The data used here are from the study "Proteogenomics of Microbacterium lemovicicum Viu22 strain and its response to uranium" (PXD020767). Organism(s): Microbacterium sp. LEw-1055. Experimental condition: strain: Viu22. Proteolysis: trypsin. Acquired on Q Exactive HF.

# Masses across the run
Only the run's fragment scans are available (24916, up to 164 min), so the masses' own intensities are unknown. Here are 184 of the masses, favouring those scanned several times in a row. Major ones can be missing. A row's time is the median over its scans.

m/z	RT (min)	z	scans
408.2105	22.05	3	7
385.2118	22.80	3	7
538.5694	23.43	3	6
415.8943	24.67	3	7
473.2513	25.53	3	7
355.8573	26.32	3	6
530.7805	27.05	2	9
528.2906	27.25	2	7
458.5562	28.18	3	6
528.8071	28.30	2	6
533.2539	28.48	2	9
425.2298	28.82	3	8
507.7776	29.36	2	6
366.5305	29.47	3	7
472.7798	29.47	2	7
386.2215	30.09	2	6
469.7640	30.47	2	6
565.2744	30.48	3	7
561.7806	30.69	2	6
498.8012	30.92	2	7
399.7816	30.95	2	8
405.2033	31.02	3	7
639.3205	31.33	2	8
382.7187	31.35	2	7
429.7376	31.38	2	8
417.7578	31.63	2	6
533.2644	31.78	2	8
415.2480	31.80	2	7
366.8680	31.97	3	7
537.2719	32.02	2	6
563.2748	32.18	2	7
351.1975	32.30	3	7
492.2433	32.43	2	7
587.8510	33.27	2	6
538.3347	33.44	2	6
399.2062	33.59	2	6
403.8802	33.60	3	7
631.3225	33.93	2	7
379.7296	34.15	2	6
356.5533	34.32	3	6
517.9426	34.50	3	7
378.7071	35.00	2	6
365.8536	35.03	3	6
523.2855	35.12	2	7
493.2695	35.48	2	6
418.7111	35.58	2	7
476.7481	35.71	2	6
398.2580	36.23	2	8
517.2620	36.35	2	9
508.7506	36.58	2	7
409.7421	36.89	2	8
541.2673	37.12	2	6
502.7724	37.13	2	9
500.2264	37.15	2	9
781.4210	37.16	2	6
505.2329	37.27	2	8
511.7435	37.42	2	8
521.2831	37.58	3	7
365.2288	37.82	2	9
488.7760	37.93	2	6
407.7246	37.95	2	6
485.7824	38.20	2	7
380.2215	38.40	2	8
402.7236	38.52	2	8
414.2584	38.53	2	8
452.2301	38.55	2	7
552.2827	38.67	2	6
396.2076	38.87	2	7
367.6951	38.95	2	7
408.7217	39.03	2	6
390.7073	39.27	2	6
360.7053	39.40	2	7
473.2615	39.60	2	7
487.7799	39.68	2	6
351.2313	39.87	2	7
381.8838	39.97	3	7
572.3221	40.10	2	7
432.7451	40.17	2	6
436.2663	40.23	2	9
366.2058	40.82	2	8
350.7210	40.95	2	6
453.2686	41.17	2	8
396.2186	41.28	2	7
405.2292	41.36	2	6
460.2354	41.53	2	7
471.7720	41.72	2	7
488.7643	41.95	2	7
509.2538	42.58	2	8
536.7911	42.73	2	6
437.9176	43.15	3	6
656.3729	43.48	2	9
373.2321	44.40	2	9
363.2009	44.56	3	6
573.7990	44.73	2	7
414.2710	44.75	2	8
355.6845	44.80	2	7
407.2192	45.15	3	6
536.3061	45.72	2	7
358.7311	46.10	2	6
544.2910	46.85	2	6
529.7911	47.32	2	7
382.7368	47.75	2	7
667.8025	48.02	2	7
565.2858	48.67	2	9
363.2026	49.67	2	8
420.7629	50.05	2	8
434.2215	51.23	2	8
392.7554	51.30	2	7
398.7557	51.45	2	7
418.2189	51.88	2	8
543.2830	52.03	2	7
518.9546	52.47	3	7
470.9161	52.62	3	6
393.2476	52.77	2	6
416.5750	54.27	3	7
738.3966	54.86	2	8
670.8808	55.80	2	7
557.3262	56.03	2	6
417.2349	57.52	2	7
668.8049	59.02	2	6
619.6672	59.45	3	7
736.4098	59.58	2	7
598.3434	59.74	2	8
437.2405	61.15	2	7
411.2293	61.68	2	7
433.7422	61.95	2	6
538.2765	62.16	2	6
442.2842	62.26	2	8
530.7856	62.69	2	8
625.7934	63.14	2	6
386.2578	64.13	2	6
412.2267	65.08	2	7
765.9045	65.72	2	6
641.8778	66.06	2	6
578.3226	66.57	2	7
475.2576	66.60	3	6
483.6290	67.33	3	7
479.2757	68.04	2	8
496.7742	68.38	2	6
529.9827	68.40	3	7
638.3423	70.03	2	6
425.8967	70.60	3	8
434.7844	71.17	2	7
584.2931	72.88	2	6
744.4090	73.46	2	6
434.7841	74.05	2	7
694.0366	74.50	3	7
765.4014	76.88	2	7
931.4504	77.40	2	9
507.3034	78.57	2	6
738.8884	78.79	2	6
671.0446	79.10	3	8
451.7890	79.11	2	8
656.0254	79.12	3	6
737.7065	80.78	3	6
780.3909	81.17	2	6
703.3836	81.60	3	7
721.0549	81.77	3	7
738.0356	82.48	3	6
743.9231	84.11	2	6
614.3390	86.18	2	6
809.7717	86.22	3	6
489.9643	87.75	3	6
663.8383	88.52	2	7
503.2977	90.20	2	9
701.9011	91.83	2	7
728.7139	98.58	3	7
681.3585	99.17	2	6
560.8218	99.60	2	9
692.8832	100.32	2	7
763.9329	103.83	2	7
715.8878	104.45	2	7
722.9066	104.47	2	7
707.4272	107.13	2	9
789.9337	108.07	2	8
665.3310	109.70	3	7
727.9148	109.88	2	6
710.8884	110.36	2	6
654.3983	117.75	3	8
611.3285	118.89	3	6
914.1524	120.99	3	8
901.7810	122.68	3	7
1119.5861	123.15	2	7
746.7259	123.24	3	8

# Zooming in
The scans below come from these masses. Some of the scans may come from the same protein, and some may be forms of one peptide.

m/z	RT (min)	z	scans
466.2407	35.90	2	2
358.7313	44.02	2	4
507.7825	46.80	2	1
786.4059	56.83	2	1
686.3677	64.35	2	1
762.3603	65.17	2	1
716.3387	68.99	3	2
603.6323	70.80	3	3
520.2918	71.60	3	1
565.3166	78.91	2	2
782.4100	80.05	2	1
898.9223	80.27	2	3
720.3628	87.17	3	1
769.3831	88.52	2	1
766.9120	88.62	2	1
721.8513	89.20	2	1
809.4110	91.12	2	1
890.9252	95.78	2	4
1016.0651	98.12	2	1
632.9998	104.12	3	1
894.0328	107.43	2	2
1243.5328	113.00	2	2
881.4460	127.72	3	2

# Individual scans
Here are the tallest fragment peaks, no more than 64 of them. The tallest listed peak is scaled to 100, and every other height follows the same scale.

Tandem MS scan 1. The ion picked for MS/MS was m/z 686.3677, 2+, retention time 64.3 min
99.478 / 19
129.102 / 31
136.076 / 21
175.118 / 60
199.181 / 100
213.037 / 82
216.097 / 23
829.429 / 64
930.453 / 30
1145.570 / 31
Peptide candidates:
* ILTNTYINTYR (confidence 90%)
Source protein: ECF RNA polymerase sigma factor SigR (sigR, A0A4Y3QIW1, Microbacterium testaceum)
Matched peaks:
m/z 136.076: imm Y
m/z 175.118: y1
m/z 199.181: a2
m/z 216.097: int(TN)
m/z 829.429: y6
m/z 930.453: y7
m/z 1145.570: y9

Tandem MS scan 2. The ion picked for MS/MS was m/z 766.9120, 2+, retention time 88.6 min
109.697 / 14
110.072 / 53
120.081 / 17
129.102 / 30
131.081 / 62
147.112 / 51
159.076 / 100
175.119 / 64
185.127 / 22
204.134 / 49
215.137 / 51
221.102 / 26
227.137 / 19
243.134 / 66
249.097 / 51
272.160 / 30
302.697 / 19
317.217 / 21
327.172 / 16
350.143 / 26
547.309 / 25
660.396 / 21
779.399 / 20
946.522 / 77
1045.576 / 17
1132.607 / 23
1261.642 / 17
Peptide candidates:
* SALESVSAQITELGK (confidence 99%)
Matched peaks:
m/z 129.102: y1-18
m/z 131.081: a2
m/z 147.112: y1
m/z 159.076: b2
m/z 185.127: int(AL)
m/z 204.134: y2
m/z 215.137: int(IT)
m/z 243.134: int(LE)
m/z 272.160: b3
m/z 317.217: y3
m/z 547.309: y5
m/z 660.396: y6
m/z 946.522: y9
m/z 1045.576: y10
m/z 1132.607: y11
m/z 1261.642: y12

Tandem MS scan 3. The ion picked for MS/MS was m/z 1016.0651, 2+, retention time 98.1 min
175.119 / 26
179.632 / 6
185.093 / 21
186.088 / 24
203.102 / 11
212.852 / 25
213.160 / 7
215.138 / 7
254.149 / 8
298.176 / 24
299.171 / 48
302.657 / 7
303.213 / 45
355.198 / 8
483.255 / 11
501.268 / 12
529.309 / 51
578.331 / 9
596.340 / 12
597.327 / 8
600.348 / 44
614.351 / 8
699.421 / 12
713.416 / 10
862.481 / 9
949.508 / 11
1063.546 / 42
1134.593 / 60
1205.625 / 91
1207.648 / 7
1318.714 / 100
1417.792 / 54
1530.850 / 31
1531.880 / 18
Peptide candidates:
* TTLGQLVLAANSYVAPEKR (confidence 99%)
Matched peaks:
m/z 175.119: y1
m/z 185.093: b2-18
m/z 186.088: int(GQ)
m/z 203.102: b2
m/z 213.160: int(LV)
m/z 215.138: int(TL)
m/z 298.176: b3-18
m/z 299.171: int(LGQ)
m/z 303.213: y2
m/z 355.198: b4-18
m/z 483.255: b5-18
m/z 501.268: b5
m/z 529.309: y4
m/z 596.340: b6-18
m/z 597.327: b6-17
m/z 600.348: y5
m/z 614.351: b6
m/z 699.421: y6
m/z 713.416: b7
m/z 862.481: y7
m/z 949.508: y8
m/z 1063.546: y9
m/z 1134.593: y10
m/z 1205.625: y11
m/z 1318.714: y12
m/z 1417.792: y13
m/z 1530.850: y14

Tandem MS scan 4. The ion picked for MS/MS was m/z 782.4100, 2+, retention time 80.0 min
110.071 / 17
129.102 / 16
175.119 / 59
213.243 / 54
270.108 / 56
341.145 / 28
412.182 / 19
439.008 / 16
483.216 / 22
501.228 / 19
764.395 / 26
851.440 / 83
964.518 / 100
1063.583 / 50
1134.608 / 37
Peptide candidates:
* DATAAAVLSANYVAAR (confidence 90%)
Matched peaks:
m/z 175.119: y1
m/z 270.108: b3-18
m/z 341.145: b4-18
m/z 412.182: b5-18
m/z 483.216: b6-18
m/z 501.228: b6
m/z 764.395: y7
m/z 851.440: y8
m/z 964.518: y9
m/z 1063.583: y10
m/z 1134.608: y11

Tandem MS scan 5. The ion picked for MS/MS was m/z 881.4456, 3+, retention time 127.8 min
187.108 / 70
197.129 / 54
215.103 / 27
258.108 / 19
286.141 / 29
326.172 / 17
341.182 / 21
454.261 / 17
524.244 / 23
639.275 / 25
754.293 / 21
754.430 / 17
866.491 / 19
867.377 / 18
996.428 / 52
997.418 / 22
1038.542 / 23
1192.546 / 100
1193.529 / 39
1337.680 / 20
Peptide candidates:
* DVAADLPDKLIADLPVELDDEYGR (confidence 90%)
Matched peaks:
m/z 187.108: a2
m/z 197.129: int(PV)
m/z 215.103: b2
m/z 258.108: int(AAD)
m/z 286.141: b3
m/z 326.172: int(DLP)
m/z 341.182: int(PDK)
m/z 524.244: y4
m/z 639.275: y5
m/z 754.293: y6
m/z 867.377: y7
m/z 996.428: y8
m/z 1038.542: b10
m/z 1192.546: y10
m/z 1337.680: b13

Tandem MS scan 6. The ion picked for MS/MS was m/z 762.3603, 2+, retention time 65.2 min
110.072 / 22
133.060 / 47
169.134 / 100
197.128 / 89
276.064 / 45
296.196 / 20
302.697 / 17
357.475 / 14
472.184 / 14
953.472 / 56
Peptide candidates:
* DC[Carbamidomethyl]PVVPIETAAHAGS (confidence 60%)
Matched peaks:
m/z 110.072: imm H
m/z 276.064: b2
m/z 296.196: int(PVV)
m/z 472.184: b4
m/z 953.472: y10

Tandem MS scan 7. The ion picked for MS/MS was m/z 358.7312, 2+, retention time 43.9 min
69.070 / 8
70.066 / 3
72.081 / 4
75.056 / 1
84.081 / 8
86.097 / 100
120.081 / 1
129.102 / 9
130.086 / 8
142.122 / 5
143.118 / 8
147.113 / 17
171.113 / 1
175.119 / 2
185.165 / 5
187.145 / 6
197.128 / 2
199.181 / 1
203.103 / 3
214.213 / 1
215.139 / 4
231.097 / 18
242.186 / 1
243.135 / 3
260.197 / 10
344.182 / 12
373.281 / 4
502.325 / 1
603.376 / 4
Peptide candidates: none found

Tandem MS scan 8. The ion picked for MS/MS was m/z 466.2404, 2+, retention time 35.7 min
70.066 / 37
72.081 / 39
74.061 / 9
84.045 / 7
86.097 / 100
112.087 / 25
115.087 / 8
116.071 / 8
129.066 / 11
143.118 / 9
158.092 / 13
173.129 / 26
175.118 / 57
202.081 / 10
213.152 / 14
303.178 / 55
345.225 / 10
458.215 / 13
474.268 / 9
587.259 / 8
Peptide candidates:
* RWDEIGR (confidence 95%)
Matched peaks:
m/z 84.045: imm E-18
m/z 86.097: imm L/I
m/z 112.087: imm R-17
m/z 158.092: y1-17
m/z 175.118: y1
m/z 345.225: y3
m/z 458.215: b3
m/z 474.268: y4
m/z 587.259: b4

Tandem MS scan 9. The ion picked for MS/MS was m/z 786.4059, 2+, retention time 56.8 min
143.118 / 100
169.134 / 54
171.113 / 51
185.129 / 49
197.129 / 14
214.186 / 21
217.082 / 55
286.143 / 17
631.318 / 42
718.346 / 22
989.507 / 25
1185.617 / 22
Peptide candidates:
* GIDTPVGTLSGGNQQK (confidence 90%)
Matched peaks:
m/z 143.118: a2
m/z 169.134: int(PV-28)
m/z 171.113: b2
m/z 197.129: int(PV)
m/z 217.082: int(DT)
m/z 286.143: b3
m/z 631.318: y6
m/z 718.346: y7
m/z 989.507: y10
m/z 1185.617: y12

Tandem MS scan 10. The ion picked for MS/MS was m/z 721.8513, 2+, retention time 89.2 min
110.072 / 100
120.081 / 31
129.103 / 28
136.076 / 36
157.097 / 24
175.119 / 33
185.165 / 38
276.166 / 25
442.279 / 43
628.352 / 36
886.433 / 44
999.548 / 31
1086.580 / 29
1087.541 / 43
Peptide candidates:
* DGSPSLEEWPGLR (confidence 90%)
Matched peaks:
m/z 175.119: y1
m/z 442.279: y4
m/z 628.352: y5
m/z 886.433: y7

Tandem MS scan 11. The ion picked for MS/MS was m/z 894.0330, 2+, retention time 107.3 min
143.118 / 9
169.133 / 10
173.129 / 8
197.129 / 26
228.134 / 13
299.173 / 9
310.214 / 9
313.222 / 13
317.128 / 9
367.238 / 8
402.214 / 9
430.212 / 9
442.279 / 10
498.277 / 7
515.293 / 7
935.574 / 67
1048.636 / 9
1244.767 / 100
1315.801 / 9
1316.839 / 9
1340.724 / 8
Peptide candidates:
* LGGIMAPVLPTPVVPVAR (confidence 90%)
Matched peaks:
m/z 143.118: a2
m/z 169.133: int(PV-28)
m/z 197.129: int(PV)
m/z 228.134: b3
m/z 310.214: int(PVL)
m/z 442.279: y4
m/z 935.574: y9
m/z 1048.636: y10
m/z 1244.767: y12
m/z 1315.801: y13

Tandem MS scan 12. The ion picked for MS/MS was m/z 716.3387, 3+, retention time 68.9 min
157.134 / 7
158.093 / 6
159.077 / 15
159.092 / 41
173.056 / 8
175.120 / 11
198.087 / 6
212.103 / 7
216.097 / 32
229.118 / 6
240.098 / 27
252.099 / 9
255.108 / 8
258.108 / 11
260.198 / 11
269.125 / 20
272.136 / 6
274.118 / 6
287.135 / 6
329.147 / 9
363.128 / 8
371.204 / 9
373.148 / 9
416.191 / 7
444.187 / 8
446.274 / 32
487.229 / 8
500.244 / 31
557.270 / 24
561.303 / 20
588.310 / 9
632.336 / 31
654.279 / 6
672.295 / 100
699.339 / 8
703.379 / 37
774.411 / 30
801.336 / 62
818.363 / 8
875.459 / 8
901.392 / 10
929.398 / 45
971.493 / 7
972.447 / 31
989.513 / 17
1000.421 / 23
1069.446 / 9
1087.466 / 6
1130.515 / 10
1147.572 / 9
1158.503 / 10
Peptide candidates:
* DRVEGDEQASANTAAADWLK (confidence 99%)
Matched peaks:
m/z 159.077: int(AS)
m/z 159.092: imm W
m/z 173.056: int(GD)
m/z 198.087: int(NT-18)
m/z 216.097: int(NT)
m/z 229.118: int(VE)
m/z 240.098: int(EQ-18)
m/z 255.108: b2-17
m/z 258.108: int(EQ)
m/z 260.198: y2
m/z 269.125: int(QAS-18)
m/z 272.136: b2
m/z 287.135: int(QAS)
m/z 329.147: int(EQA)
m/z 371.204: b3
m/z 373.148: int(ADW)
m/z 444.187: int(AADW)
m/z 446.274: y3
m/z 500.244: b4
m/z 557.270: b5
m/z 561.303: y4
m/z 632.336: y5
m/z 654.279: b6-18
m/z 672.295: b6
m/z 703.379: y6
m/z 774.411: y7
m/z 801.336: b7
m/z 875.459: y8
m/z 929.398: b8
m/z 971.493: y9-18
m/z 989.513: y9
m/z 1000.421: b9
m/z 1069.446: b10-18
m/z 1087.466: b10
m/z 1147.572: y11
m/z 1158.503: b11

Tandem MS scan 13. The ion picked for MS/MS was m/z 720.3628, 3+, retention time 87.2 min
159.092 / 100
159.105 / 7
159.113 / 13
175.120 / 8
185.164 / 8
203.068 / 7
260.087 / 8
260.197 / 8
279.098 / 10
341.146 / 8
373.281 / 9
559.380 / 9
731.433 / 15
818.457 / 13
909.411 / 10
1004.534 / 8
Peptide candidates:
* YDFKGTGASVEWSGDSVLIK (confidence 90%)
Matched peaks:
m/z 159.092: imm W
m/z 203.068: int(DS)
m/z 260.087: int(SGD)
m/z 260.197: y2
m/z 279.098: b2
m/z 373.281: y3
m/z 559.380: y5
m/z 731.433: y7
m/z 818.457: y8
m/z 909.411: b9-18
m/z 1004.534: y9

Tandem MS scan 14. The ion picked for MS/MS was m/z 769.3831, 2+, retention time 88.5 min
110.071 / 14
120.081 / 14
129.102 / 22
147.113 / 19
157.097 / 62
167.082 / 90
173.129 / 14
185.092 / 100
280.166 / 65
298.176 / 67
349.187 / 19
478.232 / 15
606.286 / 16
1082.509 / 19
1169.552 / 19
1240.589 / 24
Peptide candidates:
* PSLASSEFLQEAMK (confidence 99%)
Source protein: Alpha-glucoside ABC transporter substrate-binding protein (aglE, A0A4Y3QSK2, Microbacterium testaceum)
Matched peaks:
m/z 120.081: imm F
m/z 129.102: y1-18
m/z 147.113: y1
m/z 157.097: a2
m/z 167.082: b2-18
m/z 185.092: b2
m/z 280.166: b3-18
m/z 298.176: b3
m/z 349.187: y3
m/z 478.232: y4
m/z 606.286: y5
m/z 1082.509: y9
m/z 1169.552: y10
m/z 1240.589: y11

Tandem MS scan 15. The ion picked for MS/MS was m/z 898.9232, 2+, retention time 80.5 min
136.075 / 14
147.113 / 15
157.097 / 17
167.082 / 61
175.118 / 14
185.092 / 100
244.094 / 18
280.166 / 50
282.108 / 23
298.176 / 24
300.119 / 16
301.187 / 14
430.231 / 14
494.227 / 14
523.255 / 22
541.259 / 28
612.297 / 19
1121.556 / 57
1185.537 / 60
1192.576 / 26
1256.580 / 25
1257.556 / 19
Peptide candidates:
* GADPSLASSEFLQEAM[Oxidation]K (confidence 90%)
Source protein: Alpha-glucoside ABC transporter substrate-binding protein (aglE, A0A4Y3QSK2, Microbacterium testaceum)
Matched peaks:
m/z 147.113: y1
m/z 244.094: b3
m/z 280.166: int(PSL-18)
m/z 282.108: int(DPS-18)
m/z 298.176: int(PSL)
m/z 300.119: int(DPS)
m/z 301.187: y3-64
m/z 430.231: y4-64
m/z 494.227: y4
m/z 523.255: b6-18
m/z 541.259: b6
m/z 612.297: b7
m/z 1185.537: y10
m/z 1192.576: y11-64
m/z 1256.580: y11

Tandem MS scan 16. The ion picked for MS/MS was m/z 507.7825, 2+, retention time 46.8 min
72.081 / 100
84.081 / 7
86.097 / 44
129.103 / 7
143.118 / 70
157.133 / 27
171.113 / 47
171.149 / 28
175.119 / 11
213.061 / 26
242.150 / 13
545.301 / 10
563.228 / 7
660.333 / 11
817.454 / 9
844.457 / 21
Peptide candidates:
* AVAIDEIQR (confidence 99%)
Matched peaks:
m/z 72.081: imm V
m/z 86.097: imm L/I
m/z 143.118: a2
m/z 171.113: b2
m/z 175.119: y1
m/z 242.150: b3
m/z 545.301: y4
m/z 660.333: y5
m/z 844.457: y7

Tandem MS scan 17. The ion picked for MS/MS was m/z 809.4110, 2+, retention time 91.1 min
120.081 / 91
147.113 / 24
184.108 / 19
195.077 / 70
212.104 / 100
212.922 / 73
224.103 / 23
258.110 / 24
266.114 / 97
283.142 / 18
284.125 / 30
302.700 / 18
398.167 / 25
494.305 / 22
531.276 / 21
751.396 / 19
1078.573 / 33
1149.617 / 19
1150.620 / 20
Peptide candidates:
* NPADAADLVQETFVK (confidence 99%)
Source protein: ECF RNA polymerase sigma factor SigR (sigR, A0A4Y3QIW1, Microbacterium testaceum)
Matched peaks:
m/z 120.081: imm F
m/z 147.113: y1
m/z 184.108: a2
m/z 195.077: b2-17
m/z 212.104: b2
m/z 258.110: int(QE)
m/z 266.114: b3-17
m/z 283.142: b3
m/z 284.125: int(PAD)
m/z 398.167: b4
m/z 494.305: y4
m/z 531.276: y9-17^2+
m/z 751.396: y6
m/z 1078.573: y9
m/z 1149.617: y10
m/z 1150.620: y10 iso1

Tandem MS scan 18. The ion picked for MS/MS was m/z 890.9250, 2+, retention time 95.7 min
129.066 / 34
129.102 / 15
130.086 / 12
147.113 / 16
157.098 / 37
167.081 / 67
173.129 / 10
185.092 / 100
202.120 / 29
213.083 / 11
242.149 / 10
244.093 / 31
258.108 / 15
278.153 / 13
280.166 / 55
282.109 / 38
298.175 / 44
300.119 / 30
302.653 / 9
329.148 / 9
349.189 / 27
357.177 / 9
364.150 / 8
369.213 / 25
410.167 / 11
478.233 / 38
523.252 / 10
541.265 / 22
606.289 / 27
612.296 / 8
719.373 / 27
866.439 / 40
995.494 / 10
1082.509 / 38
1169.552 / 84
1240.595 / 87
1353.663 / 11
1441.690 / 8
Relative to scan 15, this peptide measures about 16.00 Da lighter. Recurring here: scan 15's b3, b6, b7 and y1. Shifted by that mass: scan 15's y4 to 478.233, y10 to 1169.552, y11 to 1240.595.
Peptide candidates:
* GADPSLASSEFLQEAMK (confidence 99%)
Source protein: Alpha-glucoside ABC transporter substrate-binding protein (aglE, A0A4Y3QSK2, Microbacterium testaceum)
Matched peaks:
m/z 129.066: b2
m/z 129.102: y1-18
m/z 130.086: y1-17
m/z 147.113: y1
m/z 157.098: int(PS-28)
m/z 167.081: int(PS-18)
m/z 185.092: int(PS)
m/z 242.149: int(LQ)
m/z 244.093: b3
m/z 258.108: int(QE)
m/z 278.153: y2
m/z 280.166: int(PSL-18)
m/z 282.109: int(DPS-18)
m/z 298.175: int(PSL)
m/z 300.119: int(DPS)
m/z 329.148: int(QEA)
m/z 349.189: y3
m/z 364.150: int(SEF)
m/z 369.213: int(PSLA)
m/z 410.167: b5-18
m/z 478.233: y4
m/z 523.252: b6-18
m/z 541.265: b6
m/z 606.289: y5
m/z 612.296: b7
m/z 719.373: y6
m/z 866.439: y7
m/z 995.494: y8
m/z 1082.509: y9
m/z 1169.552: y10
m/z 1240.595: y11
m/z 1353.663: y12

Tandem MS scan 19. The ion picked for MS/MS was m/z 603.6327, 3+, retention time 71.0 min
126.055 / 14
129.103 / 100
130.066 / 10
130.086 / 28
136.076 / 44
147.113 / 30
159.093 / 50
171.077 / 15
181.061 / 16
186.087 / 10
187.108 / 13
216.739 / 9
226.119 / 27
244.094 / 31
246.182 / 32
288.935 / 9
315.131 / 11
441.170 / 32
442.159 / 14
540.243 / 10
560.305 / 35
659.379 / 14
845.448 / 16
Peptide candidates:
* QSGADVYDKWVANEVK (confidence 90%)
Source protein: Alpha-glucoside ABC transporter substrate-binding protein (aglE, A0A4Y3QSK2, Microbacterium testaceum)
Matched peaks:
m/z 129.103: y1-18
m/z 130.086: y1-17
m/z 136.076: imm Y
m/z 147.113: y1
m/z 159.093: imm W
m/z 186.087: int(AN)
m/z 244.094: int(NE)
m/z 246.182: y2
m/z 315.131: int(ANE)
m/z 441.170: b5-18
m/z 442.159: b5-17
m/z 540.243: b6-18
m/z 560.305: y5
m/z 659.379: y6
m/z 845.448: y7

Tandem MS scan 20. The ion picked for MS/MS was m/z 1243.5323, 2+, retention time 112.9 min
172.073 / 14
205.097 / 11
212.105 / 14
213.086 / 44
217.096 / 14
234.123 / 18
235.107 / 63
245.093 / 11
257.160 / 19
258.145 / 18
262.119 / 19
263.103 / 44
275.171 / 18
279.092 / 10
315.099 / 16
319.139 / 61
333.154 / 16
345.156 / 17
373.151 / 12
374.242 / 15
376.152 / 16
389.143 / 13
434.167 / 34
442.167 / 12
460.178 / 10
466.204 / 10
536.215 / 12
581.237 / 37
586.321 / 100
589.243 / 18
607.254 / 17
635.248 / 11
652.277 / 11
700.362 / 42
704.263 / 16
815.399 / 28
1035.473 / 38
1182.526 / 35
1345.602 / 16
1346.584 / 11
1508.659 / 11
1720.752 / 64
Peptide candidates:
* DFGNFANPDYYFGYDNPDVQK (confidence 99%)
Matched peaks:
m/z 172.073: int(GN)
m/z 205.097: int(FG)
m/z 212.105: int(NP)
m/z 213.086: int(PD)
m/z 234.123: int(NF-28)
m/z 235.107: a2
m/z 245.093: b2-18
m/z 257.160: y2-18
m/z 258.145: y2-17
m/z 262.119: int(NF)
m/z 263.103: b2
m/z 275.171: y2
m/z 319.139: int(FGN)
m/z 333.154: int(NFA)
m/z 374.242: y3
m/z 376.152: int(PDY)
m/z 434.167: b4
m/z 581.237: b5
m/z 586.321: y5
m/z 635.248: b6-17
m/z 652.277: b6
m/z 700.362: y6
m/z 815.399: y7
m/z 1035.473: y9
m/z 1182.526: y10
m/z 1345.602: y11
m/z 1508.659: y12
m/z 1720.752: y14

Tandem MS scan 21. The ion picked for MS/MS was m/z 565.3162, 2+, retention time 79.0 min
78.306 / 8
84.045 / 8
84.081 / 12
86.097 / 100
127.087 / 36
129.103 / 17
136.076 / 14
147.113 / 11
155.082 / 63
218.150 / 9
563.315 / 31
Peptide candidates:
* GPLEGIPFTAK (confidence 90%)
Matched peaks:
m/z 84.045: imm E-18
m/z 84.081: imm K-17
m/z 86.097: imm L/I
m/z 127.087: a2
m/z 129.103: y1-18
m/z 147.113: y1
m/z 155.082: b2
m/z 218.150: y2
m/z 563.315: y5

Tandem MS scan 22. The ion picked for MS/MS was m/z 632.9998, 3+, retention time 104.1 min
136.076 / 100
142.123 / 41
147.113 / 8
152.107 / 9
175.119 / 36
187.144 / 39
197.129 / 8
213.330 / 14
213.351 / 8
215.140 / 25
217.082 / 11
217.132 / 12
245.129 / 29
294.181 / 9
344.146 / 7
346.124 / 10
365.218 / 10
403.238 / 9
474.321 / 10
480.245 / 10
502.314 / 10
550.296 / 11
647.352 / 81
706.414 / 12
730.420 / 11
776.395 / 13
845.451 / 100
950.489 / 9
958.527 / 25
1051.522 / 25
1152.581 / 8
Peptide candidates:
* RFVVIDDLYEPFVER (confidence 99%)
Matched peaks:
m/z 136.076: imm Y
m/z 175.119: y1
m/z 217.132: int(PF-28)
m/z 245.129: int(PF)
m/z 344.146: int(IDD)
m/z 403.238: b3
m/z 474.321: a4
m/z 502.314: b4
m/z 550.296: y4
m/z 647.352: y5
m/z 730.420: b6
m/z 776.395: y6
m/z 845.451: b7
m/z 958.527: b8
Likely interfering peptide: LTTDELLDAFK [z=2] - y1 147.113, b2 215.140, y2 294.181, y3 365.218, y4 480.245, y6 706.414, y10 1152.581

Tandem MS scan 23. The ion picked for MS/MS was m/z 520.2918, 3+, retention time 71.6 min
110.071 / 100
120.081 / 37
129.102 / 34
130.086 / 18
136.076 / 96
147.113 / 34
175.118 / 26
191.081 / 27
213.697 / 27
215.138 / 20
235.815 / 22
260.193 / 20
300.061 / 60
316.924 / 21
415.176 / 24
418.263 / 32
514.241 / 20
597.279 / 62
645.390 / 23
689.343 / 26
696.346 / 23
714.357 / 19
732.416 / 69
Peptide candidates:
* GYHGVTVLSGGLTGLK (confidence 99%)
Matched peaks:
m/z 110.071: imm H
m/z 129.102: y1-18
m/z 130.086: y1-17
m/z 136.076: imm Y
m/z 147.113: y1
m/z 215.138: int(LT)
m/z 260.193: y2
m/z 415.176: b4
m/z 418.263: y4
m/z 514.241: b5
m/z 597.279: b6-18
m/z 645.390: y7
m/z 696.346: b7-18
m/z 714.357: b7
m/z 732.416: y8

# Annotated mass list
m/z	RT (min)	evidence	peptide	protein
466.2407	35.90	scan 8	RWDEIGR	-
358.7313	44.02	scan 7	no label	-
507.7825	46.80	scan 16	AVAIDEIQR	-
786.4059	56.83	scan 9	GIDTPVGTLSGGNQQK	-
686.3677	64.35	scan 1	ILTNTYINTYR	sigR
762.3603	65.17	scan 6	DC[Carbamidomethyl]PVVPIETAAHAGS (uncertain)	-
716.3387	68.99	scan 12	DRVEGDEQASANTAAADWLK	-
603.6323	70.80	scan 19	QSGADVYDKWVANEVK	aglE
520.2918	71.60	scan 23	GYHGVTVLSGGLTGLK	-
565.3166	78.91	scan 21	GPLEGIPFTAK	-
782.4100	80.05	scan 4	DATAAAVLSANYVAAR	-
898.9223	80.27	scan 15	GADPSLASSEFLQEAM[Oxidation]K	aglE
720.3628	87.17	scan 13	YDFKGTGASVEWSGDSVLIK	-
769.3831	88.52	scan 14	PSLASSEFLQEAMK	aglE
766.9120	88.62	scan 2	SALESVSAQITELGK	-
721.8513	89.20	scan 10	DGSPSLEEWPGLR	-
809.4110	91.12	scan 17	NPADAADLVQETFVK	sigR
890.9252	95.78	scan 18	GADPSLASSEFLQEAMK	aglE
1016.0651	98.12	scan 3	TTLGQLVLAANSYVAPEKR	-
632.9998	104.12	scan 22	RFVVIDDLYEPFVER	-
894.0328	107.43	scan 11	LGGIMAPVLPTPVVPVAR	-
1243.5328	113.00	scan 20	DFGNFANPDYYFGYDNPDVQK	-
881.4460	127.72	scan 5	DVAADLPDKLIADLPVELDDEYGR	-

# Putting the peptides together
- Scans 1 and 17: 2 peptides of ECF RNA polymerase sigma factor SigR (sigR, A0A4Y3QIW1, Microbacterium testaceum). These scans cover residues 65-79 and 100-110 of its 227 residues.
- Scans 14, 15, 18 and 19: 3 peptides of Alpha-glucoside ABC transporter substrate-binding protein (aglE, A0A4Y3QSK2, Microbacterium testaceum). These scans cover residues 218-233 and 374-390 of its 442 residues.